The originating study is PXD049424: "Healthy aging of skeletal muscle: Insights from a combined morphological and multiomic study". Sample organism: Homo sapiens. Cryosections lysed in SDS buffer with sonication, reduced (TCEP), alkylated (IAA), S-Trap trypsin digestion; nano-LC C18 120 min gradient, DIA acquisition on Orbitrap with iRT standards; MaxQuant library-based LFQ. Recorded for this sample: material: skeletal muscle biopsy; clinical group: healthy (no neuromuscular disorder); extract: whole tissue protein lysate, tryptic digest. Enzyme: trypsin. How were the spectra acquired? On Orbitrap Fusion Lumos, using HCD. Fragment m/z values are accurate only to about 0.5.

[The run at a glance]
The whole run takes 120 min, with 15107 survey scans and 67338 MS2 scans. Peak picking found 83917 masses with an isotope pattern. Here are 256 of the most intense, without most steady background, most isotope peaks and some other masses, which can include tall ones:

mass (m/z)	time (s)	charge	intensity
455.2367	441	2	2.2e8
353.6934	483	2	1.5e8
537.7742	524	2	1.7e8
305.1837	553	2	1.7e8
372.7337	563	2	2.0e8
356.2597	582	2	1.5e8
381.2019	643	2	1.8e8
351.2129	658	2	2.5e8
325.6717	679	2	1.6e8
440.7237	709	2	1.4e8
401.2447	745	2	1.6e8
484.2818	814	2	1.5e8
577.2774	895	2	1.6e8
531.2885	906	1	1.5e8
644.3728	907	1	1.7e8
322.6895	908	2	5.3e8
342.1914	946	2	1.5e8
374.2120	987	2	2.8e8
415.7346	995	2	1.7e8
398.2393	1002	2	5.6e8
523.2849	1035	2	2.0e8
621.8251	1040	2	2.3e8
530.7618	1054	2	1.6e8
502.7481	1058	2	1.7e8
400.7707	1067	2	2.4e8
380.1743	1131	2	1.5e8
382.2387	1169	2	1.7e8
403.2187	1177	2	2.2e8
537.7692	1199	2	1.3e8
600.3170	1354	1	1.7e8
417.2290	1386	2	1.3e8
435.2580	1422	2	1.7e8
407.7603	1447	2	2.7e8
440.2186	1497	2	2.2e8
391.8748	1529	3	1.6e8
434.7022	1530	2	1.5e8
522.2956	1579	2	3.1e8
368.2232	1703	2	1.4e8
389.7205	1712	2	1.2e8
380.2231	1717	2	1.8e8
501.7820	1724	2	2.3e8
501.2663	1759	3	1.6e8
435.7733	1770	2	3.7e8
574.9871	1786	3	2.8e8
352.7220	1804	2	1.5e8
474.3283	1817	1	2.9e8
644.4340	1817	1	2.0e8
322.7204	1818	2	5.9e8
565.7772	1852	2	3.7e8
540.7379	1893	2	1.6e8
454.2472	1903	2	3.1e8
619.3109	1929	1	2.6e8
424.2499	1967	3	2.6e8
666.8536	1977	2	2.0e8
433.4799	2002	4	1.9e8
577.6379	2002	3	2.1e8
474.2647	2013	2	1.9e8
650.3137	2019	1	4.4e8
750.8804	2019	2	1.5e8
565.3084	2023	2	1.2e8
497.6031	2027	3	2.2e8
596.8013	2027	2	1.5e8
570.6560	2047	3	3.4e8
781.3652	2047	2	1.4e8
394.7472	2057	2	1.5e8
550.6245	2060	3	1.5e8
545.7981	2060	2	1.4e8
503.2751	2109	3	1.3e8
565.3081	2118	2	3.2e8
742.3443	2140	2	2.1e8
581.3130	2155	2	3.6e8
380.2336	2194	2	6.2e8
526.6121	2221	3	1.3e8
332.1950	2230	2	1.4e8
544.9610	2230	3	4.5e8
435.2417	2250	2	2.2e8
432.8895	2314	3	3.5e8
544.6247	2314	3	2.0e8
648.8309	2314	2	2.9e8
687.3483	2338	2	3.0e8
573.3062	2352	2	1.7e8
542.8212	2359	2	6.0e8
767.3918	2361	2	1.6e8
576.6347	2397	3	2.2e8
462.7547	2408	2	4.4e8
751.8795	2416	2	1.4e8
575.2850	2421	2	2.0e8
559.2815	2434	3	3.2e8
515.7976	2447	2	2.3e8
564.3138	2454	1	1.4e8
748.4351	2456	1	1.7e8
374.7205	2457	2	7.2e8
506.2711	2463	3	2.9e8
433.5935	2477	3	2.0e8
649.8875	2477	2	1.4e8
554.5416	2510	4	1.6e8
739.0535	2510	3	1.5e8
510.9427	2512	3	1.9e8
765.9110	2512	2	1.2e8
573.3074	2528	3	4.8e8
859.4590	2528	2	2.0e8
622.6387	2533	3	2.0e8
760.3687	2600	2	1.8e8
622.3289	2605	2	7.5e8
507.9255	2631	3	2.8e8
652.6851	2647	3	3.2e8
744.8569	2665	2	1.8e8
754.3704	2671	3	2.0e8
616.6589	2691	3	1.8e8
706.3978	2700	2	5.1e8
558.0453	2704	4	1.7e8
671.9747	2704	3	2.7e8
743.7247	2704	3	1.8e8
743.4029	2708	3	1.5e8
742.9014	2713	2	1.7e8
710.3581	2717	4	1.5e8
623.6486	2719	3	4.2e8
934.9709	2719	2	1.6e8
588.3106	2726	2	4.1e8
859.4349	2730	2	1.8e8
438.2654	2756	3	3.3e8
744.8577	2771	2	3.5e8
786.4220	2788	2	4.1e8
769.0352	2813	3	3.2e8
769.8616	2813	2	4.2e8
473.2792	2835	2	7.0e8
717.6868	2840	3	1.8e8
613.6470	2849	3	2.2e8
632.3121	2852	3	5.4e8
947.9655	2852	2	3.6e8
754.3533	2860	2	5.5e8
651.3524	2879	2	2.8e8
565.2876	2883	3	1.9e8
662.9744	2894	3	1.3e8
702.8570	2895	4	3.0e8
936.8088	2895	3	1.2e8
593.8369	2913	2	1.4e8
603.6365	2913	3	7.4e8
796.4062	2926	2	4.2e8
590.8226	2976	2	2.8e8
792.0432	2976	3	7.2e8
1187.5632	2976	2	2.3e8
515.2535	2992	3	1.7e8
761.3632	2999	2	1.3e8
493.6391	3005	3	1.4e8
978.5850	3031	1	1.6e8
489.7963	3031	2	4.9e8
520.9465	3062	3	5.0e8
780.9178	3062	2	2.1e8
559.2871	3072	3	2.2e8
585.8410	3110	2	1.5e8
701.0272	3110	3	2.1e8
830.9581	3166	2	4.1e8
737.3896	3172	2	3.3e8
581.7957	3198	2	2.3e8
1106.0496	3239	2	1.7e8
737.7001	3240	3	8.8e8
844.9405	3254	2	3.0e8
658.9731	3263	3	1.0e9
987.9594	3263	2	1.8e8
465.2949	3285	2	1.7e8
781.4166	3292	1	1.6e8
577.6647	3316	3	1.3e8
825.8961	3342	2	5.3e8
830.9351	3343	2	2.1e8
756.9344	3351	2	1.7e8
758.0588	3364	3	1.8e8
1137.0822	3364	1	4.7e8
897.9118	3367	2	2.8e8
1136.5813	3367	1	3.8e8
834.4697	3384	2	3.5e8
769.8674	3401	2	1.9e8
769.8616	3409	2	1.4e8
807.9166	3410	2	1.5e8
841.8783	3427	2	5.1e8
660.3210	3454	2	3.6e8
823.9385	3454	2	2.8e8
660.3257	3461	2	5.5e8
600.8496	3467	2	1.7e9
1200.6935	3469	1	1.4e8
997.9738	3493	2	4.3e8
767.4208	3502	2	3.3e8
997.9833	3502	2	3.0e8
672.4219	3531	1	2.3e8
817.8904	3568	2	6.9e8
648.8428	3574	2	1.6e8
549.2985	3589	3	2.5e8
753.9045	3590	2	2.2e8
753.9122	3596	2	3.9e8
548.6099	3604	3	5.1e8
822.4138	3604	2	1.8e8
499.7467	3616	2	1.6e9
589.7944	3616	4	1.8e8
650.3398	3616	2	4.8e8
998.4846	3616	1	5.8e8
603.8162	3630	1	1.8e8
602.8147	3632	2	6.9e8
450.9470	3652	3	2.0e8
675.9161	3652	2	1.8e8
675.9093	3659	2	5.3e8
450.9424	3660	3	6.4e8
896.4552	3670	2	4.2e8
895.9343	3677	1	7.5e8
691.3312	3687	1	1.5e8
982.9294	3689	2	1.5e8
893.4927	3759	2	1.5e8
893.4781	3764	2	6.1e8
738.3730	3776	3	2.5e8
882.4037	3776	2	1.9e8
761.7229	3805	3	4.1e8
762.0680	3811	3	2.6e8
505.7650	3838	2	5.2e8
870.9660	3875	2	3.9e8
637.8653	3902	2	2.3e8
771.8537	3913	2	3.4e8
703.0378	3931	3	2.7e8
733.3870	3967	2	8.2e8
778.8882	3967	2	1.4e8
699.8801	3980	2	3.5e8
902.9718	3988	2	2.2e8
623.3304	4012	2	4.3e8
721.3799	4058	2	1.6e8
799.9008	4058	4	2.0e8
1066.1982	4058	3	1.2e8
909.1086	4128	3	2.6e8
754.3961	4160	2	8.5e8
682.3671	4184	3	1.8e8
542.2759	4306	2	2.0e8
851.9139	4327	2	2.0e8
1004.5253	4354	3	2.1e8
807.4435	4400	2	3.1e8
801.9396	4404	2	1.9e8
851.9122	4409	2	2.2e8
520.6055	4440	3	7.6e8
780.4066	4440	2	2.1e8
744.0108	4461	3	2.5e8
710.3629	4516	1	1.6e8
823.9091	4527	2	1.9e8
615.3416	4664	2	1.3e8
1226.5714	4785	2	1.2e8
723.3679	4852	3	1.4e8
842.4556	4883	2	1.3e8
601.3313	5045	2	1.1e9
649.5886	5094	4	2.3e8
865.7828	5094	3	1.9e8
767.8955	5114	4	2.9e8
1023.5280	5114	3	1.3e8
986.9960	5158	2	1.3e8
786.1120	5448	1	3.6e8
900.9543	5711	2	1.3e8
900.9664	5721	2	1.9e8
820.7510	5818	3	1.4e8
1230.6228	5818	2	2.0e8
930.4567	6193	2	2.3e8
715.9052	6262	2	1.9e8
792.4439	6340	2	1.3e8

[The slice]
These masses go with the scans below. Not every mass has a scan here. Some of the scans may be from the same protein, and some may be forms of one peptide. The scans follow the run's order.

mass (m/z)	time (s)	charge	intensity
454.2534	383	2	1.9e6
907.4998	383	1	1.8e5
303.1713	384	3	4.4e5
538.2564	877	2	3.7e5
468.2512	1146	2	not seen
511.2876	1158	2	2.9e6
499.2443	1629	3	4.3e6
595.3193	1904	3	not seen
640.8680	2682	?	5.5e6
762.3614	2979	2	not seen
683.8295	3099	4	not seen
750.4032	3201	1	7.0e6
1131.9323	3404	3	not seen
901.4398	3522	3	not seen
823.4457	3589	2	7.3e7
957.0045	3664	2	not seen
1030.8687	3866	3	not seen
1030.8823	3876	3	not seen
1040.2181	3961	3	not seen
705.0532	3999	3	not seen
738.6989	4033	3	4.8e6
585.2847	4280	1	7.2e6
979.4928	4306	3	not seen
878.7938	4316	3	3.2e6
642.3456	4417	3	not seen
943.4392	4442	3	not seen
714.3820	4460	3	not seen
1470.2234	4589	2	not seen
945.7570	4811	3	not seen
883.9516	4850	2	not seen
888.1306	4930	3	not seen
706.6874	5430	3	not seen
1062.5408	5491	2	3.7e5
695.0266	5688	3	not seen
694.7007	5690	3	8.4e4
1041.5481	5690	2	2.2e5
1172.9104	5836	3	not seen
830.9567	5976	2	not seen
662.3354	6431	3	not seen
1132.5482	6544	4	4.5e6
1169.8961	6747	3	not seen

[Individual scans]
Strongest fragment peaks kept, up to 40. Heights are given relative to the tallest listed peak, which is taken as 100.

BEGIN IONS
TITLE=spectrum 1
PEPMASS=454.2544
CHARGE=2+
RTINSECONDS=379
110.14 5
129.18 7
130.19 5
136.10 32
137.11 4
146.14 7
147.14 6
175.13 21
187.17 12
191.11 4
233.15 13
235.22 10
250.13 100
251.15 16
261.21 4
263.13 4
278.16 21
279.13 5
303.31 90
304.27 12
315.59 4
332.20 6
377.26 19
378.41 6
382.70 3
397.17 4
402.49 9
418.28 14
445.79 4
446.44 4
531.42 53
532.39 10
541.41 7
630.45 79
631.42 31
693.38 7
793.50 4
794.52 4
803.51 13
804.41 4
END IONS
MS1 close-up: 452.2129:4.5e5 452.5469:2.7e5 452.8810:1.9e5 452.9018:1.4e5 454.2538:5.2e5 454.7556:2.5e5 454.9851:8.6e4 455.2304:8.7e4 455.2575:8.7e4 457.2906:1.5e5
Peptide matches:
1) NYVIDKR (prob. 0.99)
Peak annotations: immonium Y at 136.10 | y1+ at 175.13 | a2+ at 250.13 | b2-NH3+ at 261.21 | b2+ at 278.16 | y2+ at 303.31 | b3+ at 377.26 | b3+ 13C at 378.41 | y3+ at 418.28 | y4+ at 531.42 | y4+ 13C at 532.39 | y5+ at 630.45 | y5+ 13C at 631.42 | y6+ at 793.50

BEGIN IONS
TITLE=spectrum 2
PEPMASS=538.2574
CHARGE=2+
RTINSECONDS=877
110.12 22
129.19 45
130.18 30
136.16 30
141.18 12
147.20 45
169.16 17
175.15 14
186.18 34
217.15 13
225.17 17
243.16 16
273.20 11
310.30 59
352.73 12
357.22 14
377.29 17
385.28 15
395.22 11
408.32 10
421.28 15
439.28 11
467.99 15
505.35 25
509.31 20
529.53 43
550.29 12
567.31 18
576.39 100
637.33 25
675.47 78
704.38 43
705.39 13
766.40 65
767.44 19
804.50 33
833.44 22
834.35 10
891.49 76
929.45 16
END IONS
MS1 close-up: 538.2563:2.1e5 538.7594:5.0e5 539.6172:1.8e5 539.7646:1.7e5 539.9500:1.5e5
Peptide matches:
1) [Formyl]-LTEHQEYK (prob. 0.85)
Peak annotations: immonium H at 110.12 | y1-H2O+ at 129.19 | immonium Y at 136.16 | y1+ at 147.20 | b2-H2O+ at 225.17 | b2+ at 243.16 | y2+ at 310.30 | y5++ at 352.73 | y3-H2O+ at 421.28 | y3+ at 439.28 | y7++ at 467.99 | b4+ at 509.31 | precursor-H2O++ at 529.53 | y4-NH3+ at 550.29 | y4+ at 567.31 | b5+ at 637.33 | y5+ at 704.38 | y5+ 13C at 705.39 | b6+ at 766.40 | b6+ 13C at 767.44 | y6+ at 833.44 | y6+ 13C at 834.35 | b7+ at 929.45

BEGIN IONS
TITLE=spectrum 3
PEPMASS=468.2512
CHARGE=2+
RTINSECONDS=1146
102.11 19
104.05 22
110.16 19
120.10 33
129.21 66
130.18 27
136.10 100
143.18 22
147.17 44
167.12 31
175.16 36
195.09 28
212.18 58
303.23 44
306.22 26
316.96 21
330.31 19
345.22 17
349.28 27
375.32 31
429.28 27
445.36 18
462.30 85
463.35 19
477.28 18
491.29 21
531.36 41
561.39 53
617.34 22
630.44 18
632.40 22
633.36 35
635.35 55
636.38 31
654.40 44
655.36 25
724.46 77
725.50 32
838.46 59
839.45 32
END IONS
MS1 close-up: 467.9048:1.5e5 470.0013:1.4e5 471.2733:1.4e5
Compared with scan 1, the neutral mass is about 27.99 Da heavier. The peaks in common include scan 1's y1+, y2+, y4+ and y5+. Moved by the same mass: that scan's b2+ to 306.22.
Peptide matches:
1) [Formyl]-NYVIDKR (prob. 0.85)
Peak annotations: immonium Y at 136.10 | b1+ at 143.18 | y1+ at 175.16 | y2+ at 303.23 | b2+ at 306.22 | y4+ at 531.36 | y5+ at 630.44 | b5+ at 633.36

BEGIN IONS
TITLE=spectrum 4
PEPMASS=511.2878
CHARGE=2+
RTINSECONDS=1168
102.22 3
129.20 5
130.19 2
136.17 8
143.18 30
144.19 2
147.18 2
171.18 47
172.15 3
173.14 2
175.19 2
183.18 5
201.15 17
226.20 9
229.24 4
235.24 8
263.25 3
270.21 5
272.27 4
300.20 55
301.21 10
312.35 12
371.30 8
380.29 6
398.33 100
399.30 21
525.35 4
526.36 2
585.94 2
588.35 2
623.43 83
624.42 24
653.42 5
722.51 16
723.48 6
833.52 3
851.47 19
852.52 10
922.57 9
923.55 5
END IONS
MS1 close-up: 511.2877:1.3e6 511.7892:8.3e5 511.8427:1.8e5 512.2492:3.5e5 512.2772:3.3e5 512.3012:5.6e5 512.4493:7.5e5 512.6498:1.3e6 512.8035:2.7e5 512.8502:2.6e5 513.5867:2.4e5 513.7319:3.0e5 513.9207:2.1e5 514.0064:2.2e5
Peptide matches:
1) VAEVPQPPGK (prob. 0.99)
Peak annotations: y1-H2O+ at 129.20 | a2+ at 143.18 | y1+ at 147.18 | b2+ at 171.18 | a3+ at 272.27 | b3+ at 300.20 | y3+ at 301.21 | y6++ at 312.35 | a4+ at 371.30 | y4-H2O+ at 380.29 | y4+ at 398.33 | b4+ at 399.30 | y6+ at 623.43 | b6+ at 624.42 | y7+ at 722.51 | y7+ 13C at 723.48 | y8-H2O+ at 833.52 | y8+ at 851.47 | y8+ 13C at 852.52 | y9+ at 922.57 | y9+ 13C at 923.55

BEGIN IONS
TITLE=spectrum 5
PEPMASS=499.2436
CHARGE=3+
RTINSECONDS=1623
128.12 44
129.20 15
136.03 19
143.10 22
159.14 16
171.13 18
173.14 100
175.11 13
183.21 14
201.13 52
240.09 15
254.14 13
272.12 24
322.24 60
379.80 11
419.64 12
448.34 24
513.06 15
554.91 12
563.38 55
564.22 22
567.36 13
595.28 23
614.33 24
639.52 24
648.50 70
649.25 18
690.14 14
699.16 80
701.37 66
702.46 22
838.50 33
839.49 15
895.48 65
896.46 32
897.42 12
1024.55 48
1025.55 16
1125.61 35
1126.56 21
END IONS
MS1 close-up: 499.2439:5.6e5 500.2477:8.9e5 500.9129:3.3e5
Peptide matches:
1) VTGLTEGHSYEFR (prob. 0.99)
Peak annotations: immonium Y at 136.03 | a2+ at 173.14 | y1+ at 175.11 | b2-H2O+ at 183.21 | b2+ at 201.13 | y2+ at 322.24 | y6++ at 419.64 | y7++ at 448.34 | y8++ at 513.06 | y9++ at 563.38 | y4+ at 614.33 | y11-H2O++ at 639.52 | y11++ at 648.50 | y12++ at 699.16 | y5+ at 701.37 | y5+ 13C at 702.46 | y6+ at 838.50 | y6+ 13C at 839.49 | y7+ at 895.48 | y7+ 13C at 896.46 | y8+ at 1024.55 | y8+ 13C at 1025.55 | y9+ at 1125.61 | y9+ 13C at 1126.56

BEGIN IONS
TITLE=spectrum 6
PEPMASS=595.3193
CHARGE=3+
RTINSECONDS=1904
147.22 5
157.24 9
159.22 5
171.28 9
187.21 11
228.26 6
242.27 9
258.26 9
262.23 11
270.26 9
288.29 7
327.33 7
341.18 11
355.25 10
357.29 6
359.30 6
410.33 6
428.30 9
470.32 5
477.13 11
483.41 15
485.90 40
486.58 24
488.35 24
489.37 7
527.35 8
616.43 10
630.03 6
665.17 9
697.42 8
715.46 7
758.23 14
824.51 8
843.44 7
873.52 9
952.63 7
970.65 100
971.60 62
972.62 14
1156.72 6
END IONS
Peptide matches:
1) VGLGEATSVPGTVKPEDK (prob. 0.99)
Peak annotations: y1+ at 147.22 | b2+ at 157.24 | a3+ at 242.27 | y2+ at 262.23 | b3+ at 270.26 | b4+ at 327.33 | y10+++ at 357.29 | a5+ at 428.30 | y4-H2O+ at 470.32 | y9++ at 485.90 | y4+ at 488.35 | y4+ 13C at 489.37 | b6+ at 527.35 | y5+ at 616.43 | y13++ at 665.17 | y15++ at 758.23 | y17++ at 843.44 | y8+ at 873.52 | y9-H2O+ at 952.63 | y9+ at 970.65 | y9+ 13C at 971.60 | y11+ at 1156.72

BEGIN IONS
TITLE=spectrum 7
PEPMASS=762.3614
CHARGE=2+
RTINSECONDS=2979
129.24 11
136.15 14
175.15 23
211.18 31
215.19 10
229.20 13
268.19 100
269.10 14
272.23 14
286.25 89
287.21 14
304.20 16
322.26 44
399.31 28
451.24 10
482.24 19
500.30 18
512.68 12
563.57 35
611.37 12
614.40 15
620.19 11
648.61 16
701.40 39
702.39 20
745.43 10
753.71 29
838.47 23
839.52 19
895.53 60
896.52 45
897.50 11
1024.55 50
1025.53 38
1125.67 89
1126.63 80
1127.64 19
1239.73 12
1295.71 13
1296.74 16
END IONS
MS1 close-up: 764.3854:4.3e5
Compared with scan 5, the neutral mass is about 28.00 Da heavier. Shared peaks include scan 5's y5+, y6+, y7+, y8+, y8++, y9+, y9++ and y11++. Shifted by that mass: scan 5's b2+ to 229.20.
Peptide matches:
1) [Formyl]-VTGLTEGHSYEFR (prob. 0.85)
Peak annotations: immonium Y at 136.15 | y1+ at 175.15 | b2-H2O+ at 211.18 | b2+ at 229.20 | b3-H2O+ at 268.19 | b3+ at 286.25 | y2-H2O+ at 304.20 | y2+ at 322.26 | b4+ at 399.31 | y3+ at 451.24 | b5-H2O+ at 482.24 | b5+ at 500.30 | y8++ at 512.68 | y9++ at 563.57 | b6-H2O+ at 611.37 | y4+ at 614.40 | y10++ at 620.19 | y11++ at 648.61 | y5+ at 701.40 | y5+ 13C at 702.39 | precursor-H2O++ at 753.71 | y6+ at 838.47 | y7+ at 895.53 | y8+ at 1024.55 | y8+ 13C at 1025.53 | y9+ at 1125.67 | y9+ 13C at 1126.63 | y11+ at 1295.71

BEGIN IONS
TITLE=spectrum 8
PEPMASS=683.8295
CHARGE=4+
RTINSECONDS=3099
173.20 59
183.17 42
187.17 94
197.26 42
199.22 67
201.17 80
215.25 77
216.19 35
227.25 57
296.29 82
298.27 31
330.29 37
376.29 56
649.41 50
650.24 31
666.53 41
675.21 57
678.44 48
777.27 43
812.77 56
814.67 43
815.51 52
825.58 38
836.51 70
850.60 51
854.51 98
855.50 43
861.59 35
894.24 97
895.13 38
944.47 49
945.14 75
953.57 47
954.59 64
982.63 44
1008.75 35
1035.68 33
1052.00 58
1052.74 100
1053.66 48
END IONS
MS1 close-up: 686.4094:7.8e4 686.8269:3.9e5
Peptide matches:
1) VTLTDVSQTSASLMWEKPEHDGGSR picked at isotope +1 (prob. 0.85)
Peak annotations: a2+ at 173.20 | b2+ at 201.17 | y4+ at 376.29 | y15++ at 850.60 | y8+ at 854.51 | y8+ 13C at 855.50 | y16++ at 894.24 | y17++ at 944.47 | y9+ at 982.63 | y18++ at 1008.75 | y19++ at 1052.00

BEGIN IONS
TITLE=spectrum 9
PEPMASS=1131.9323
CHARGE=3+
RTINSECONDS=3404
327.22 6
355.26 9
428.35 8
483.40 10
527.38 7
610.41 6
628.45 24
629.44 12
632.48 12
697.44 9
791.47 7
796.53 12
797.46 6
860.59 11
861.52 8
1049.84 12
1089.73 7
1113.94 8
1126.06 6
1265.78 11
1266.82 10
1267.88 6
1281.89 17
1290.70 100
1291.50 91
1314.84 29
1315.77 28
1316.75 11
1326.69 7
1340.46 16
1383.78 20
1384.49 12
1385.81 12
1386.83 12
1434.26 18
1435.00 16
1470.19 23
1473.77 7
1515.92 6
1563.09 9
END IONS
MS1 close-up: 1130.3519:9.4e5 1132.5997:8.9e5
Peptide matches:
1) VGLGEATSVPGTVKPEDKLEAPELDLDSELR[Deamidated]K (prob. 0.30)
Peak annotations: b4+ at 327.22 | a5+ at 428.35 | b6+ at 527.38 | b7-H2O+ at 610.41 | b7+ at 628.45 | b7+ 13C at 629.44 | b8-H2O+ or b15++ at 697.44 | b9-H2O+ at 796.53 | b9-H2O+ 13C at 797.46 | y18++ at 1049.84 | y9+ at 1089.73 | y19++ at 1113.94 | precursor-H2O+++ at 1126.06 | y23-H2O++ at 1281.89 | y23++ at 1290.70 | b26-H2O++ at 1314.84 | y24++ at 1340.46 | y25++ at 1383.78 | y26++ at 1434.26 | y27++ at 1470.19 | y13+ at 1515.92 | y29++ at 1563.09

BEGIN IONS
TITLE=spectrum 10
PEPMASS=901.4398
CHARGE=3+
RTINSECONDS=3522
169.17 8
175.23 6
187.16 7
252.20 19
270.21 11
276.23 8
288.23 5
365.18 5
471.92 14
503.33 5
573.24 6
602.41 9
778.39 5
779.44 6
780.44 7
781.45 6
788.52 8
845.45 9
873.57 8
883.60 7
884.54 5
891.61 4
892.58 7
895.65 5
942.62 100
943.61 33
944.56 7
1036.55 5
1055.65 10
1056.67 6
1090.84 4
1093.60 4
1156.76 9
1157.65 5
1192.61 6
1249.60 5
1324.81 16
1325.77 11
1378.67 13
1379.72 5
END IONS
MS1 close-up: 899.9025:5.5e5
Peptide matches:
1) IC[Glutathione]AINSEGVGEPATLPGSVVAQER (prob. 0.55)
Peak annotations: y1+ at 175.23 | y4++ at 252.20 | y9++ at 471.92 | y4+ at 503.33 | y5+ at 602.41 | y7+ at 788.52 | y8+ at 845.45 | precursor-H2O+++ at 895.65 | y9+ at 942.62 | y9+ 13C at 943.61 | b7+ at 1036.55 | y10+ at 1055.65 | y10+ 13C at 1056.67 | b8+ at 1093.60 | y11+ at 1156.76 | y11+ 13C at 1157.65 | b9+ at 1192.61 | b10+ at 1249.60 | y13+ at 1324.81 | y13+ 13C at 1325.77 | b11+ at 1378.67 | b11+ 13C at 1379.72

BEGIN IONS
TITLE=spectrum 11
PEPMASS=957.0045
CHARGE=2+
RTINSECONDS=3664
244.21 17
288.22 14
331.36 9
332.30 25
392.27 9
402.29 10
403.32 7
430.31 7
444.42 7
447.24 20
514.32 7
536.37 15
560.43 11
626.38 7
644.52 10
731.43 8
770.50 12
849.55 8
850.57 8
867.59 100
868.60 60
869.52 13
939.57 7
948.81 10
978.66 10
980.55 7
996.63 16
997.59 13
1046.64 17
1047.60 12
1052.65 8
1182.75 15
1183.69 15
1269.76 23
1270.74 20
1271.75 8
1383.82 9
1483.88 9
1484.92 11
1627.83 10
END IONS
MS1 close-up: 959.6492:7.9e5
Peptide matches:
1) KDSVTLSWEPPLIDGGAK (prob. 0.99)
Peak annotations: b2+ at 244.21 | b3+ at 331.36 | y4+ at 332.30 | a4+ at 402.29 | y5+ at 447.24 | b5-NH3+ at 514.32 | y6+ at 560.43 | b6+ at 644.52 | b7+ at 731.43 | y8+ at 770.50 | y9-H2O+ at 849.55 | y9-NH3+ at 850.57 | y9+ at 867.59 | y9+ 13C at 868.60 | y10-H2O+ at 978.66 | y10+ at 996.63 | y10+ 13C at 997.59 | b9+ at 1046.64 | b9+ 13C at 1047.60 | y11+ at 1182.75 | y12+ at 1269.76 | y12+ 13C at 1270.74 | y14+ at 1483.88 | y14+ 13C at 1484.92

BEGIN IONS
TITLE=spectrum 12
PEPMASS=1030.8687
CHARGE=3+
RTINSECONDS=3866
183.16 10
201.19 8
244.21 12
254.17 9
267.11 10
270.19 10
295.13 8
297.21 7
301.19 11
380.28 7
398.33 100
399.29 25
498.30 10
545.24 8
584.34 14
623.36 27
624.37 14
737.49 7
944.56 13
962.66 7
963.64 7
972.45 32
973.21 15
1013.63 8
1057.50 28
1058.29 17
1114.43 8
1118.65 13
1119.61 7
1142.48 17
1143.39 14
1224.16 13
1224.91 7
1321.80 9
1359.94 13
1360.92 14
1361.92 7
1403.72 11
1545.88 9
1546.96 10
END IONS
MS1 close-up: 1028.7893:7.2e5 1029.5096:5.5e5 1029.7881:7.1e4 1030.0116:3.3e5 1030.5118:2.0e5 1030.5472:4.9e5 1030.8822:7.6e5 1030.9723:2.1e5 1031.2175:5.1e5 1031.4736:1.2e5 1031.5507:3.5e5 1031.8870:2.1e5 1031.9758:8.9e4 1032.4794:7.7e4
Peptide matches:
1) VTAENEYGIGLPAQ[Deamidated]TADPIKVAEVPQPPGK (prob. 0.45)
2) VTAENEYGIGLPAQTADPIKVAEVPQ[Deamidated]PPGK (prob. 0.35)
These differ only in where the modification sits.
Peak annotations, taking the likeliest candidate: b2-H2O+ at 183.16 | b2+ at 201.19 | a3+ at 244.21 | b3-H2O+ at 254.17 | y3+ at 301.19 | y4-H2O+ at 380.28 | y4+ at 398.33 | y4+ 13C at 399.29 | b5-NH3+ at 498.30 | y6+ at 623.36 | y6+ 13C at 624.37 | b19-H2O++ at 962.66 | y19-H2O++ at 963.64 | y19++ at 972.45 | y21++ at 1057.50 | y22++ at 1114.43 | y23++ at 1142.48 | y24++ at 1224.16 | y13+ at 1359.94 | y15+ or b15+ at 1545.88

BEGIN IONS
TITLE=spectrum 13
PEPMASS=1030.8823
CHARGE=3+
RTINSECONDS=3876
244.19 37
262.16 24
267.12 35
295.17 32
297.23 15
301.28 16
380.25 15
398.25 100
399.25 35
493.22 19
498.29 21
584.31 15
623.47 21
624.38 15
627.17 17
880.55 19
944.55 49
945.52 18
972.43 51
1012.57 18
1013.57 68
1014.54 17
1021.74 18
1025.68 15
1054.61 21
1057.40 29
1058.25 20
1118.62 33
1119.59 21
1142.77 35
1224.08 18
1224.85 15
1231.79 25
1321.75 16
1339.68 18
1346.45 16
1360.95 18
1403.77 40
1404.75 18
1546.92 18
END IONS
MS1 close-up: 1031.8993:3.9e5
Peptide matches:
1) VTAENEYGIGLPAQTADPIKVAEVPQ[Deamidated]PPGK (prob. 0.55)
2) VTAENEYGIGLPAQTADPIKVAEVPQPPGK picked at isotope +1 (prob. 0.15)
3) VTAENEYGIGLPAQ[Deamidated]TADPIKVAEVPQPPGK (prob. 0.10)
Peak annotations, taking the likeliest candidate: a3+ at 244.19 | y3+ at 301.28 | y4-H2O+ at 380.25 | y4+ at 398.25 | y4+ 13C at 399.25 | b5-NH3+ at 498.29 | b6-NH3+ at 627.17 | y19++ at 972.43 | y21++ at 1057.40 | y23++ at 1142.77 | y24++ at 1224.08 | y13+ at 1360.95 | y15+ at 1546.92

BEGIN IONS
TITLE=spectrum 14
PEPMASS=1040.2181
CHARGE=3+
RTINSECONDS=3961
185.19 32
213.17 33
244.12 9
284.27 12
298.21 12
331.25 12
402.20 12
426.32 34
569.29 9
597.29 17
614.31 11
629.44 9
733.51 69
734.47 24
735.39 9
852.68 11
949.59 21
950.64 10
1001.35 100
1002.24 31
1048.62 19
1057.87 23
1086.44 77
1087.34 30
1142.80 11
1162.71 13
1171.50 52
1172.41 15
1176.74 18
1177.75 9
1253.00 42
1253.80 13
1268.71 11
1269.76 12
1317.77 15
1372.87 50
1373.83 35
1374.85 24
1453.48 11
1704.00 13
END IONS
Peptide matches:
1) VLASN[Deamidated]EYGIGLPAETTEPVKVSEPPLPPGR (prob. 0.30)
2) VLASNEYGIGLPAETTEPVKVSEPPLPPGR picked at isotope +1 (prob. 0.25)
Peak annotations, taking the likeliest candidate: a2+ at 185.19 | b2+ at 213.17 | b3+ at 284.27 | y4+ at 426.32 | b6-H2O+ at 597.29 | y7+ at 733.51 | y7+ 13C at 734.47 | y16++ at 852.68 | y9+ at 949.59 | y9+ 13C at 950.64 | y19++ at 1001.35 | y10+ at 1048.62 | y20++ at 1057.87 | y21++ at 1086.44 | y22++ at 1142.80 | y23++ at 1171.50 | y11+ at 1176.74 | y11+ 13C at 1177.75 | y24++ at 1253.00 | b13-H2O+ at 1268.71 | b13-NH3+ at 1269.76 | y13+ at 1372.87 | y13+ 13C at 1373.83 | y16+ at 1704.00

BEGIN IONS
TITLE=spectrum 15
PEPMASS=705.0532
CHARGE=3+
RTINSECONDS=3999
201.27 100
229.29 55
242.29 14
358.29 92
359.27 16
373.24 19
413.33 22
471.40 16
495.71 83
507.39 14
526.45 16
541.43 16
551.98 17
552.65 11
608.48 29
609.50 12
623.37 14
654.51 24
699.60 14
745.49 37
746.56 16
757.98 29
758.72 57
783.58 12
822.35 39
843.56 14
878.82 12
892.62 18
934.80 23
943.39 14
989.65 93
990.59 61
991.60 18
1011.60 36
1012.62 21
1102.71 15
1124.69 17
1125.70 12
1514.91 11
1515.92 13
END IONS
Peptide matches:
1) DIEIKPSVELPFHTFNVK (prob. 0.99)
Peak annotations: a2+ at 201.27 | b2+ at 229.29 | b3+ at 358.29 | b3+ 13C at 359.27 | y6++ at 373.24 | b4+ at 471.40 | y8++ at 495.71 | y4+ at 507.39 | y9++ at 551.98 | y5+ at 608.48 | y5+ 13C at 609.50 | y6+ at 745.49 | y6+ 13C at 746.56 | y13++ at 757.98 | b7+ at 783.58 | y14++ at 822.35 | y15++ at 878.82 | y7+ at 892.62 | b16++ at 934.80 | y16++ at 943.39 | y8+ at 989.65 | y8+ 13C at 990.59 | b9+ at 1011.60 | b9+ 13C at 1012.62 | y9+ at 1102.71 | b10+ at 1124.69 | b10+ 13C at 1125.70 | y13+ at 1514.91 | y13+ 13C at 1515.92

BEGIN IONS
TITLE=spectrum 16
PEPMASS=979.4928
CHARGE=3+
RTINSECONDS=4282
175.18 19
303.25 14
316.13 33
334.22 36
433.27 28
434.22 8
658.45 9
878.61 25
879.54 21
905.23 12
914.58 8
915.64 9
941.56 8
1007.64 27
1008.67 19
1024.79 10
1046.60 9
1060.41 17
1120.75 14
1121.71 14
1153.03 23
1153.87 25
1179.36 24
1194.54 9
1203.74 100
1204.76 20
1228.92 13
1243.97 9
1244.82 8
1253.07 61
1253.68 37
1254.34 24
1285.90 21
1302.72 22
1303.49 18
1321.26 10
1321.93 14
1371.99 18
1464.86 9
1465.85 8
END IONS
Peptide matches:
1) DSMVVTWARPVDDGGTEIEGYILEKR (prob. 0.90)
Peak annotations: y1+ at 175.18 | y2+ at 303.25 | b3-H2O+ at 316.13 | b3+ at 334.22 | b4+ at 433.27 | b4+ 13C at 434.22 | y5+ at 658.45 | y7+ at 878.61 | y25+++ at 941.56 | y8+ at 1007.64 | y8+ 13C at 1008.67 | b9+ at 1046.60 | y9+ at 1120.75 | y20++ at 1153.03 | y22++ or b23++ at 1253.07 | y13+ at 1464.86 | y13+ 13C at 1465.85

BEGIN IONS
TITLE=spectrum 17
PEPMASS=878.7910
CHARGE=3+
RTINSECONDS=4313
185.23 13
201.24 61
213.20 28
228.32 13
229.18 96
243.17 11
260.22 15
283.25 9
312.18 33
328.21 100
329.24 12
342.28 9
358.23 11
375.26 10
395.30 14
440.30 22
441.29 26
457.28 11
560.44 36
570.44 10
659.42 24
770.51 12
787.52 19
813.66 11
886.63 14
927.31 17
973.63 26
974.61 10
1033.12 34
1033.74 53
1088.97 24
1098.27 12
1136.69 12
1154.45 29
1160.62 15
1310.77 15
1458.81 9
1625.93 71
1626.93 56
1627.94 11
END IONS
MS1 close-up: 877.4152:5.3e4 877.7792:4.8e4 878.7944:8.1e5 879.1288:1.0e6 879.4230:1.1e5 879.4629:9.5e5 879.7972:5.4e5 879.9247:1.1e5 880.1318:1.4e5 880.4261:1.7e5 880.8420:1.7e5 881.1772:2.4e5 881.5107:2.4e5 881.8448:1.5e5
Peptide matches:
1) DLVIEPDVKPAFSSYSVQVGQDLK (prob. 0.99)
Peak annotations: a2+ at 201.24 | b2+ at 229.18 | y2+ at 260.22 | b3+ at 328.21 | y3-NH3+ at 358.23 | y3+ at 375.26 | b4+ at 441.29 | y5+ at 560.44 | b5+ at 570.44 | y6+ at 659.42 | y7-NH3+ at 770.51 | y7+ at 787.52 | y15++ at 813.66 | y8+ at 886.63 | y17++ at 927.31 | y9+ at 973.63 | y9+ 13C at 974.61 | y19++ at 1033.12 | y10+ at 1136.69 | y21++ at 1154.45 | b11-NH3+ at 1160.62 | y12+ at 1310.77 | y15+ at 1625.93 | y15+ 13C at 1626.93

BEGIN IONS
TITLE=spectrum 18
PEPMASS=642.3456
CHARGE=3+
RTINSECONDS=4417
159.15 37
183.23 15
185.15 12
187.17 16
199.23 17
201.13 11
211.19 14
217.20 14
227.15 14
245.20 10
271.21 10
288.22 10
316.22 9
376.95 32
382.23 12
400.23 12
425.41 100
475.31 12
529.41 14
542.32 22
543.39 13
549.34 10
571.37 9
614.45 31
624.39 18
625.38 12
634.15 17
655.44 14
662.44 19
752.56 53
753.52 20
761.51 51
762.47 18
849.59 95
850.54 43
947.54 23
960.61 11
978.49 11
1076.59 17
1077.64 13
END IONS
Peptide matches:
1) KDSAFLVWEPPIID[Dehydrated]GGAK (prob. 0.80)
Peak annotations: immonium W at 159.15 | b2-NH3+ at 227.15 | y8++ at 376.95 | y9++ at 425.41 | y6+ at 542.32 | b5+ at 549.34 | y7+ at 655.44 | b6+ at 662.44 | y8+ at 752.56 | y8+ 13C at 753.52 | b7+ at 761.51 | y9+ at 849.59 | y9+ 13C at 850.54 | b8+ at 947.54 | y10-H2O+ at 960.61 | y10+ at 978.49 | b9+ at 1076.59 | b9+ 13C at 1077.64

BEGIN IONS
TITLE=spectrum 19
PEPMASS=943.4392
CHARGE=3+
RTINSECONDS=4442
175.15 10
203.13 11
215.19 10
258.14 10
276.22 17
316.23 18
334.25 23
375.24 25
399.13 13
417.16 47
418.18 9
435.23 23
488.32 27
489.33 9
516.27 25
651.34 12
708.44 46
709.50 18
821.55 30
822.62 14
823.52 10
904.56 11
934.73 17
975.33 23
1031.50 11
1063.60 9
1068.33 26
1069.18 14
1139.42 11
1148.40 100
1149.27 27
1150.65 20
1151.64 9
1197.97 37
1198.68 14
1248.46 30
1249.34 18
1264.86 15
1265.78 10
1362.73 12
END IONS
Peptide matches:
1) DSMTVC[Carbamidomethyl]WNRPDSDGGSEIIGYIVEK (prob. 0.99)
Peak annotations: a2+ at 175.15 | b2+ at 203.13 | y2-H2O+ at 258.14 | y2+ at 276.22 | b3-H2O+ at 316.23 | b3+ at 334.25 | y3+ at 375.24 | b4-H2O+ at 417.16 | b4-H2O+ 13C at 418.18 | b4+ at 435.23 | y4+ at 488.32 | y4+ 13C at 489.33 | b5-H2O+ at 516.27 | y5+ at 651.34 | y6+ at 708.44 | y6+ 13C at 709.50 | y7+ at 821.55 | y7+ 13C at 822.62 | y8+ at 934.73 | y18++ at 975.33 | y9+ at 1063.60 | y19++ at 1068.33 | y20++ at 1148.40 | y10+ or b9+ at 1150.65 | y21++ at 1197.97 | y22++ at 1248.46 | y12+ at 1264.86 | y12+ 13C at 1265.78 | b11+ or y13-NH3+ at 1362.73

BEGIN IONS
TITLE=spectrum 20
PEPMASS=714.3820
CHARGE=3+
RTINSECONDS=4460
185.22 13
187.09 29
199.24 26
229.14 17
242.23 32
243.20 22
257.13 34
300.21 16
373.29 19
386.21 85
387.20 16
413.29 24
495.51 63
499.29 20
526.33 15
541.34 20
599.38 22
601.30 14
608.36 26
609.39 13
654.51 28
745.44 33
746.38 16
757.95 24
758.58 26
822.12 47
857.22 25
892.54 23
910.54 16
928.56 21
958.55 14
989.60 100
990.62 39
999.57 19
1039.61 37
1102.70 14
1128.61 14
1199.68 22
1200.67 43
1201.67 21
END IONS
Compared with scan 15, the neutral mass is about 27.99 Da heavier. Recurring here: scan 15's y6+, y6++, y7+, y8+, y8++, y9+, y13++ and y14++. Shifted by that mass: that scan's b2+ to 257.13, b3+ to 386.21, b4+ to 499.29, b9+ to 1039.61.
Peptide matches:
1) [Formyl]-DIEIKPSVELPFHTFNVK (prob. 0.85)
Peak annotations: a2+ at 229.14 | b2+ at 257.13 | y6++ at 373.29 | b3+ at 386.21 | b3+ 13C at 387.20 | y8++ at 495.51 | b4+ at 499.29 | a5+ at 599.38 | y5+ at 608.36 | y6+ at 745.44 | y6+ 13C at 746.38 | y13++ at 757.95 | y14++ at 822.12 | y7+ at 892.54 | b8+ at 910.54 | y8+ at 989.60 | y8+ 13C at 990.62 | y17++ at 999.57 | b9+ at 1039.61 | y9+ at 1102.70

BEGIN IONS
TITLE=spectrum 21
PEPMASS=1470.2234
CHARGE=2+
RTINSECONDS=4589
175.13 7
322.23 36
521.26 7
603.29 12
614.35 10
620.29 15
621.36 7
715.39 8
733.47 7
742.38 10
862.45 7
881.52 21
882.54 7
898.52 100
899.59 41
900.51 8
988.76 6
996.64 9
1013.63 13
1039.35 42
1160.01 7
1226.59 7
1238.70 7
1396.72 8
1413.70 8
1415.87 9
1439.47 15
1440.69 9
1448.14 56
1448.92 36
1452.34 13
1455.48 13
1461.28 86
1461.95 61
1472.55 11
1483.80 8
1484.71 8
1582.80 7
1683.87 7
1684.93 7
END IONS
Peptide matches:
1) ASFTNVIETQFTVSGLTEDQRYEFR picked at isotope +1 (prob. 0.98)
Peak annotations: y1+ at 175.13 | y2+ at 322.23 | b5+ at 521.26 | b6-NH3+ at 603.29 | y4+ at 614.35 | b6+ at 620.29 | b6+ 13C at 621.36 | b7-H2O+ at 715.39 | b7+ at 733.47 | b8+ at 862.45 | y6-NH3+ at 881.52 | y6-NH3+ 13C at 882.54 | y6+ at 898.52 | y6+ 13C at 899.59 | y16++ at 988.76 | y7-NH3+ at 996.64 | y7+ at 1013.63 | y17++ at 1039.35 | y19++ at 1160.01 | y9-NH3+ at 1226.59 | b11+ at 1238.70 | y11-NH3+ at 1396.72 | y11+ at 1413.70 | y12-NH3+ at 1483.80 | y12-NH3+ 13C at 1484.71 | y14-NH3+ at 1683.87 | y14-NH3+ 13C at 1684.93

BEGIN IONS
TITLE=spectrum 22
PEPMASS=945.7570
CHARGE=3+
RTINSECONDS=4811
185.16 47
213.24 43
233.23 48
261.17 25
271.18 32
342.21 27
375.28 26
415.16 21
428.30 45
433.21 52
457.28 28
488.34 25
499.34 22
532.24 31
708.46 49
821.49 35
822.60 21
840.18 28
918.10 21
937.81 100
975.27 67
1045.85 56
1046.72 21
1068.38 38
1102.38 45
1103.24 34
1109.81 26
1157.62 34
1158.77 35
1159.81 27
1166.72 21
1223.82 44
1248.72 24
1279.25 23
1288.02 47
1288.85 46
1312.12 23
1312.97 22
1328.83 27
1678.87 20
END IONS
Peptide matches:
1) DSM[Oxidation]TVC[Trioxidation]WNRPDSDGGSEIIGYIVEK (prob. 0.35)
Peak annotations: b2-H2O+ at 185.16 | y3+ at 375.28 | b4-H2O+ at 433.21 | y4+ at 488.34 | b5-H2O+ or y9++ at 532.24 | y6+ at 708.46 | y7+ at 821.49 | y7+ 13C at 822.60 | y16++ at 840.18 | y17++ at 918.10 | y18++ at 975.27 | y19++ at 1068.38 | b9+ at 1157.62 | y16+ at 1678.87

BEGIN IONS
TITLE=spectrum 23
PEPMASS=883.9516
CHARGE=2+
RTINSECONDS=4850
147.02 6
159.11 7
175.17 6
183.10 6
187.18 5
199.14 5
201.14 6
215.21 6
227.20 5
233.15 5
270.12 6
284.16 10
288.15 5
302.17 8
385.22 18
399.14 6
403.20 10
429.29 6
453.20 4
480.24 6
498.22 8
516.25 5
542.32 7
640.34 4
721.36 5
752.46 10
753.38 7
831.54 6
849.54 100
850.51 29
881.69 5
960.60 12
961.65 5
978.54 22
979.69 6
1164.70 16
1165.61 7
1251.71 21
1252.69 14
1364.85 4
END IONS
Peptide matches:
1) DSVTLSWEPPLID[Dehydrated]GGAK (prob. 0.85)
Peak annotations: y1+ at 147.02 | immonium W at 159.11 | a2+ at 175.17 | y2-NH3+ at 201.14 | b3-H2O+ at 284.16 | b3+ at 302.17 | b4-H2O+ at 385.22 | b4+ at 403.20 | y5+ at 429.29 | b5-H2O+ at 498.22 | b5+ at 516.25 | y6+ at 542.32 | y8+ at 752.46 | y9-H2O+ at 831.54 | y9+ at 849.54 | y9+ 13C at 850.51 | y10-H2O+ at 960.60 | y10-H2O+ 13C at 961.65 | y10+ at 978.54 | y10+ 13C at 979.69 | y11+ at 1164.70 | y11+ 13C at 1165.61 | y12+ at 1251.71 | y12+ 13C at 1252.69 | y13+ at 1364.85

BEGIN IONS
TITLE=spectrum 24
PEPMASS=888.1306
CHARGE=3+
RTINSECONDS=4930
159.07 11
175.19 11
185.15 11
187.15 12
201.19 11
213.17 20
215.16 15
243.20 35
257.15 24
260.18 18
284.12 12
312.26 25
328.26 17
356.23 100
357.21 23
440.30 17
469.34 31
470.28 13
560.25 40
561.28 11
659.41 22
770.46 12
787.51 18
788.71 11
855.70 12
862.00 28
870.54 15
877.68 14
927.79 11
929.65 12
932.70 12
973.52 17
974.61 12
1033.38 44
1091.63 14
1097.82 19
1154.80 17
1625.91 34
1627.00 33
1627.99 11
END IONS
Peptide matches:
1) [Formyl]-DLVIEPDVKPAFSSYSVQVGQDLK (prob. 0.35)
Peak annotations: y2-NH3+ at 243.20 | b2+ at 257.15 | y2+ at 260.18 | a3+ at 328.26 | b3+ at 356.23 | b4+ at 469.34 | b4+ 13C at 470.28 | y5+ at 560.25 | y5+ 13C at 561.28 | y6+ at 659.41 | y7-NH3+ at 770.46 | y7+ at 787.51 | y7+ 13C at 788.71 | y16++ at 877.68 | b17-H2O++ at 929.65 | y9+ at 973.52 | y9+ 13C at 974.61 | y19++ at 1033.38 | y20++ at 1097.82 | y15+ at 1625.91 | y15+ 13C at 1627.00

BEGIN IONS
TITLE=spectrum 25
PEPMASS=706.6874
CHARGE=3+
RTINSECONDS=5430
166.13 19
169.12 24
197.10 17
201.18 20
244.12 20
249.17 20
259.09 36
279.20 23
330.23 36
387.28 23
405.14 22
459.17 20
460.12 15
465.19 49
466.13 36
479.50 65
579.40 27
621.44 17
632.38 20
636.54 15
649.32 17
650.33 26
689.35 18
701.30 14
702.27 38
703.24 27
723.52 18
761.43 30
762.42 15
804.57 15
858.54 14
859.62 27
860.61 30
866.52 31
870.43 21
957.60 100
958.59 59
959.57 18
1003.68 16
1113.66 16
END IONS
Peptide matches:
1) [Formyl]-VMAENEFGVGVPVETVDAVK (prob. 0.40)
Peak annotations: b2+ at 259.09 | b3+ at 330.23 | b4+ at 459.17 | y9++ at 479.50 | y6+ at 632.38 | b6+ at 702.27 | y7+ at 761.43 | y7+ 13C at 762.42 | y8+ at 860.61 | y9+ at 957.60 | y9+ 13C at 958.59 | y11+ at 1113.66

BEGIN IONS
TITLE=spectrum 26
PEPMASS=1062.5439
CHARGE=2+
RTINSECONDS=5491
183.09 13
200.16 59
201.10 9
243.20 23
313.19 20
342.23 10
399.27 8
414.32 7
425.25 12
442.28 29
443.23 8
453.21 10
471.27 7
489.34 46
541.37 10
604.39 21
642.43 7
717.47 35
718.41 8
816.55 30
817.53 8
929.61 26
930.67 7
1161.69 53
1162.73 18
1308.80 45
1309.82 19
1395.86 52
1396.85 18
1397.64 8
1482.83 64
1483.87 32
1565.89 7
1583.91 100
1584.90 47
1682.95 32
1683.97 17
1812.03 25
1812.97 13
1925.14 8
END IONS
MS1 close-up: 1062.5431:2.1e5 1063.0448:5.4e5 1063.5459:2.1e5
Peptide matches:
1) AQIEVTSSFTMLVIDNVTR (prob. 0.90)
Peak annotations: b2-NH3+ at 183.09 | b2+ at 200.16 | b3+ at 313.19 | a4+ at 414.32 | b4-NH3+ at 425.25 | b4+ at 442.28 | b4+ 13C at 443.23 | y4-H2O+ at 471.27 | y4+ at 489.34 | b5+ at 541.37 | y5+ at 604.39 | b6+ at 642.43 | y6+ at 717.47 | y6+ 13C at 718.41 | y7+ at 816.55 | y7+ 13C at 817.53 | y8+ at 929.61 | y8+ 13C at 930.67 | y10+ at 1161.69 | y10+ 13C at 1162.73 | y11+ at 1308.80 | y11+ 13C at 1309.82 | y12+ at 1395.86 | y12+ 13C at 1396.85 | y13+ at 1482.83 | y13+ 13C at 1483.87 | y14-H2O+ at 1565.89 | y14+ at 1583.91 | y14+ 13C at 1584.90 | y15+ at 1682.95 | y15+ 13C at 1683.97 | y16+ at 1812.03 | y16+ 13C at 1812.97 | y17+ at 1925.14

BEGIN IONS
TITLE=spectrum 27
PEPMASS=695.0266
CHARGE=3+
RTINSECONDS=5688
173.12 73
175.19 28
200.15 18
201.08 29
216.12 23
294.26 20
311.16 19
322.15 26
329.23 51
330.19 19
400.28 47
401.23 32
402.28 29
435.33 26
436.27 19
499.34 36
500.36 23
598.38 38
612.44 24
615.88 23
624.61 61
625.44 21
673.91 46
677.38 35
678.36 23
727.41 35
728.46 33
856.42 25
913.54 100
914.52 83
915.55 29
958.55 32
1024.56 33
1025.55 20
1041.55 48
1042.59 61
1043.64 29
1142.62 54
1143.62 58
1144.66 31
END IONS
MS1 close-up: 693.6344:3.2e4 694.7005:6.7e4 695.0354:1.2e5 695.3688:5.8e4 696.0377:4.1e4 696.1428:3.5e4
Peptide matches:
1) SLQAVITNLTQ[Deamidated]GEEYLFR (prob. 0.70)
2) SLQAVITN[Deamidated]LTQGEEYLFR (prob. 0.20)
These differ only in where the modification sits.
Peak annotations, taking the likeliest candidate: a2+ at 173.12 | y1+ at 175.19 | b2+ at 201.08 | b3-H2O+ at 311.16 | y2+ at 322.15 | b3+ at 329.23 | b4+ at 400.28 | y3+ at 435.33 | b5+ at 499.34 | y4+ at 598.38 | b6+ at 612.44 | y5+ at 727.41 | y6+ at 856.42 | y7+ at 913.54 | b10+ at 1041.55 | y8+ at 1042.59 | y8+ 13C at 1043.64 | y9+ at 1143.62 | y9+ 13C at 1144.66

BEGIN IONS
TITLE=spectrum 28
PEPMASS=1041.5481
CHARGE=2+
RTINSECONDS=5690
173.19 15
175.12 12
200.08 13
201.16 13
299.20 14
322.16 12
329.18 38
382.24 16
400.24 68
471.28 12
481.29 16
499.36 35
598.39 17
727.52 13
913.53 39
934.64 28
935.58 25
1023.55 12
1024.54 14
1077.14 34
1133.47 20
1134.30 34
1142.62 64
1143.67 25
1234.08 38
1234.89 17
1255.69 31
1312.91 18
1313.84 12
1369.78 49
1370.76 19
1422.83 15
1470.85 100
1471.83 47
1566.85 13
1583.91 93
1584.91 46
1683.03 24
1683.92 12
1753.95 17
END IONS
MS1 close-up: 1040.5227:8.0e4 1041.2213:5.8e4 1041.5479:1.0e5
Peptide matches:
1) SLQAVITNLTQGEEYLFR (prob. 0.99)
Peak annotations: a2+ at 173.19 | y1+ at 175.12 | b2+ at 201.16 | y2+ at 322.16 | b3+ at 329.18 | b4-H2O+ at 382.24 | b4+ at 400.24 | a5+ at 471.28 | b5-H2O+ at 481.29 | b5+ at 499.36 | y4+ at 598.39 | y5+ at 727.52 | y7+ at 913.53 | y8-H2O+ at 1023.55 | y8-NH3+ or b10-NH3+ at 1024.54 | y9+ at 1142.62 | y9+ 13C at 1143.67 | y10+ at 1255.69 | y11+ at 1369.78 | y11+ 13C at 1370.76 | y12+ at 1470.85 | y12+ 13C at 1471.83 | y13-NH3+ at 1566.85 | y13+ at 1583.91 | y13+ 13C at 1584.91 | y14+ at 1683.03 | y14+ 13C at 1683.92 | y15+ at 1753.95

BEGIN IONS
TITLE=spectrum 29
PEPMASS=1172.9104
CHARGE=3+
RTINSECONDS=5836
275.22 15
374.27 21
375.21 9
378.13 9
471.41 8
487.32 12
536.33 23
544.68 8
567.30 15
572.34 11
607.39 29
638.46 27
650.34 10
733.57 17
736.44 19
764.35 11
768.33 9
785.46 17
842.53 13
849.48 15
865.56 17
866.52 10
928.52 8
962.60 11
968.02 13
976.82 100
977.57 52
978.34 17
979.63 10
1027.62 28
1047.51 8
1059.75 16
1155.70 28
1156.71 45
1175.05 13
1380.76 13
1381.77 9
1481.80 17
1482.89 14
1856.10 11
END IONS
Peptide matches:
1) FDDVSAESITLSWNPPLYTGGC[Carbamidomethyl]QITNYIVQK (prob. 0.90)
Peak annotations: y2+ at 275.22 | y3+ at 374.27 | b3+ at 378.13 | y4+ at 487.32 | a5+ at 536.33 | a6+ at 607.39 | y5+ at 650.34 | a7+ at 736.44 | b7+ at 764.35 | y7+ at 865.56 | y7+ 13C at 866.52 | y17++ at 976.82 | b10-H2O+ at 1047.51 | y12+ at 1380.76 | y12+ 13C at 1381.77 | y13+ at 1481.80 | y13+ 13C at 1482.89

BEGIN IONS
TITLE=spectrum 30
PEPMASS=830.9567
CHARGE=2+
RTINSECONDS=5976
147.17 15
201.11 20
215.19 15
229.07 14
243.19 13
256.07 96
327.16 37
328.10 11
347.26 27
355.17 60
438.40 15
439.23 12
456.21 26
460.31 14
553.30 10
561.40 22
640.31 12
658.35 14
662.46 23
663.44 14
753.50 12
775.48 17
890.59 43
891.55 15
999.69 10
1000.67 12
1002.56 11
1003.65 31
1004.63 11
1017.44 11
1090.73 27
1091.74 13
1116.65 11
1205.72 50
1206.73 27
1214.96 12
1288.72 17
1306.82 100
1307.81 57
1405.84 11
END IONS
Peptide matches:
1) [Formyl]-INVTDSLDLTTLSIK (prob. 0.85)
Peak annotations: y1+ at 147.17 | y2-NH3+ at 243.19 | b2+ at 256.07 | a3+ at 327.16 | y3+ at 347.26 | b3+ at 355.17 | b4-H2O+ at 438.40 | b4+ at 456.21 | y4+ at 460.31 | b5-H2O+ at 553.30 | y5+ at 561.40 | b6-H2O+ at 640.31 | b6+ at 658.35 | y6+ at 662.46 | b7-H2O+ at 753.50 | y7+ at 775.48 | y8+ at 890.59 | y8+ 13C at 891.55 | b9+ at 999.69 | y9+ at 1003.65 | y9+ 13C at 1004.63 | y10+ at 1090.73 | y10+ 13C at 1091.74 | y11+ at 1205.72 | y11+ 13C at 1206.73 | y12-H2O+ at 1288.72 | y12+ at 1306.82 | y12+ 13C at 1307.81 | y13+ at 1405.84

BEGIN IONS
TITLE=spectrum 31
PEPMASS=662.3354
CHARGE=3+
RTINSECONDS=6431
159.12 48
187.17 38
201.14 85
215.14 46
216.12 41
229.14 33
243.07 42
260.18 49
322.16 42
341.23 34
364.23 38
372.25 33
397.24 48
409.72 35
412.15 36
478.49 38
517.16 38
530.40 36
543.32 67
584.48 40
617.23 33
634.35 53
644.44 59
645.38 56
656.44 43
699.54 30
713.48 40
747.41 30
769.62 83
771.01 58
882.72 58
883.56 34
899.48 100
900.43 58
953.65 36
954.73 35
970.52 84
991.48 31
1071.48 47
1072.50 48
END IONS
Peptide matches:
1) [Formyl]-TLEATISGLTAGEEYVFR (prob. 0.25)
Peak annotations: a2+ at 215.14 | b2+ at 243.07 | y2+ at 322.16 | b3+ at 372.25 | y4+ at 584.48 | precursor-H2O+++ at 656.44 | y5+ at 713.48 | y7+ at 899.48 | y7+ 13C at 900.43 | y8+ at 970.52 | y9+ at 1071.48

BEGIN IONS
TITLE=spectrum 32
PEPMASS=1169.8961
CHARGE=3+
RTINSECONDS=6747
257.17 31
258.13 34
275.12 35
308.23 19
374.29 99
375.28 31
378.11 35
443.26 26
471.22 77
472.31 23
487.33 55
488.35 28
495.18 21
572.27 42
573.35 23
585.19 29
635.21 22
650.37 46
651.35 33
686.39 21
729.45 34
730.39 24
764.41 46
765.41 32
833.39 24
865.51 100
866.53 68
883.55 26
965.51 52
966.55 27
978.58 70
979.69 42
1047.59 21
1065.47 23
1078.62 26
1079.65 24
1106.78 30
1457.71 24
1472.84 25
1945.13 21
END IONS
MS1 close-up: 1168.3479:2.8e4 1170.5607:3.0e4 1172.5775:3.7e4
Peptide matches:
1) FDDVSAESITLSWNPPLYTGGC[Trioxidation]QITNYIVQK (prob. 0.35)
Peak annotations: y2-H2O+ at 257.17 | y2-NH3+ at 258.13 | y2+ at 275.12 | y3+ at 374.29 | y3+ 13C at 375.28 | b3+ at 378.11 | y4+ at 487.33 | b6+ at 635.21 | y5+ at 650.37 | y12++ at 686.39 | y6+ at 764.41 | b8-H2O+ at 833.39 | y7+ at 865.51 | y7+ 13C at 866.53 | y8+ at 978.58 | y8+ 13C at 979.69 | b10-H2O+ at 1047.59 | b10+ at 1065.47 | y9+ at 1106.78 | y26++ or y13+ at 1472.84

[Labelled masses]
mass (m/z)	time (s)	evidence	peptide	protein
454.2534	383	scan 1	NYVIDKR	TTN
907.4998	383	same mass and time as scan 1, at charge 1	NYVIDKR	TTN
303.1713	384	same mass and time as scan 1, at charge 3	NYVIDKR	TTN
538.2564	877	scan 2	[Formyl]-LTEHQEYK	TTN
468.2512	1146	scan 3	[Formyl]-NYVIDKR	TTN
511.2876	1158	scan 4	VAEVPQPPGK	TTN
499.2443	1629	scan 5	VTGLTEGHSYEFR	TTN
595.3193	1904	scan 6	VGLGEATSVPGTVKPEDK	TTN
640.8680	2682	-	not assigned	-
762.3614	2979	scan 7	[Formyl]-VTGLTEGHSYEFR	TTN
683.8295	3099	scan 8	VTLTDVSQTSASLMWEKPEHDGGSR picked at isotope +1	TTN
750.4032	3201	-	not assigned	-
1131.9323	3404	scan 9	VGLGEATSVPGTVKPEDKLEAPELDLDSELR[Deamidated]K (only a guess)	TTN, if the peptide is right
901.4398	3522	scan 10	IC[Glutathione]AINSEGVGEPATLPGSVVAQER (uncertain)	TTN, if the peptide is right
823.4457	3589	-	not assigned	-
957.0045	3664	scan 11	KDSVTLSWEPPLIDGGAK	TTN
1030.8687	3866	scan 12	VTAENEYGIGLPAQ[Deamidated]TADPIKVAEVPQPPGK (only a guess)	TTN, if the peptide is right
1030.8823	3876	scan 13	VTAENEYGIGLPAQTADPIKVAEVPQ[Deamidated]PPGK (uncertain)	TTN, if the peptide is right
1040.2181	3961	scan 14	VLASN[Deamidated]EYGIGLPAETTEPVKVSEPPLPPGR (only a guess)	TTN, if the peptide is right
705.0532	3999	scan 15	DIEIKPSVELPFHTFNVK	TTN
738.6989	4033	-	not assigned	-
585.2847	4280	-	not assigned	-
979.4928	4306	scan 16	DSMVVTWARPVDDGGTEIEGYILEKR	TTN
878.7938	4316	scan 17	DLVIEPDVKPAFSSYSVQVGQDLK	TTN
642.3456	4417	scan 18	KDSAFLVWEPPIID[Dehydrated]GGAK (uncertain)	TTN, if the peptide is right
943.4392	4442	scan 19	DSMTVC[Carbamidomethyl]WNRPDSDGGSEIIGYIVEK	TTN
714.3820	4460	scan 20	[Formyl]-DIEIKPSVELPFHTFNVK	TTN
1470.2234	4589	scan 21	ASFTNVIETQFTVSGLTEDQRYEFR picked at isotope +1	TTN
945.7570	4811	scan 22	DSM[Oxidation]TVC[Trioxidation]WNRPDSDGGSEIIGYIVEK (only a guess)	TTN, if the peptide is right
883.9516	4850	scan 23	DSVTLSWEPPLID[Dehydrated]GGAK	TTN
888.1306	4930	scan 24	[Formyl]-DLVIEPDVKPAFSSYSVQVGQDLK (only a guess)	TTN, if the peptide is right
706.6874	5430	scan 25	[Formyl]-VMAENEFGVGVPVETVDAVK (only a guess)	TTN, if the peptide is right
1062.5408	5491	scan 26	AQIEVTSSFTMLVIDNVTR	TTN
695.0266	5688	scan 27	SLQAVITNLTQ[Deamidated]GEEYLFR (site uncertain)	TTN
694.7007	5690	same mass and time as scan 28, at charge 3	SLQAVITNLTQGEEYLFR	TTN
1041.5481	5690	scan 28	SLQAVITNLTQGEEYLFR	TTN
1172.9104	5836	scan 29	FDDVSAESITLSWNPPLYTGGC[Carbamidomethyl]QITNYIVQK	TTN
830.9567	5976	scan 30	[Formyl]-INVTDSLDLTTLSIK	TTN
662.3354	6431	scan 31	[Formyl]-TLEATISGLTAGEEYVFR (only a guess)	TTN, if the peptide is right
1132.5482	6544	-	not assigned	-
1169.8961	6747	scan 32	FDDVSAESITLSWNPPLYTGGC[Trioxidation]QITNYIVQK (only a guess)	TTN, if the peptide is right

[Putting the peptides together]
- Scans 1, 2, 3, 4, 5, 6, 7, 8, 11, 15, 16, 17, 19, 20, 21, 23, 26, 27, 28, 29 and 30: 17 peptides of Titin (TTN, Q8WZ42). These scans cover residues 24054-24063, 24112-24129, 24152-24175, 24203-24217, 24259-24289, 24497-24521, 24760-24784, 24912-24919, 24928-24945, 25076-25082, 25146-25170, 25843-25868, 25890-25902, 26079-26097, 26139-26156 and 26317-26334 of its 34350 residues. Scans 9, 10, 12, 13, 14, 18, 22, 24, 25, 31 and 32 may belong here too.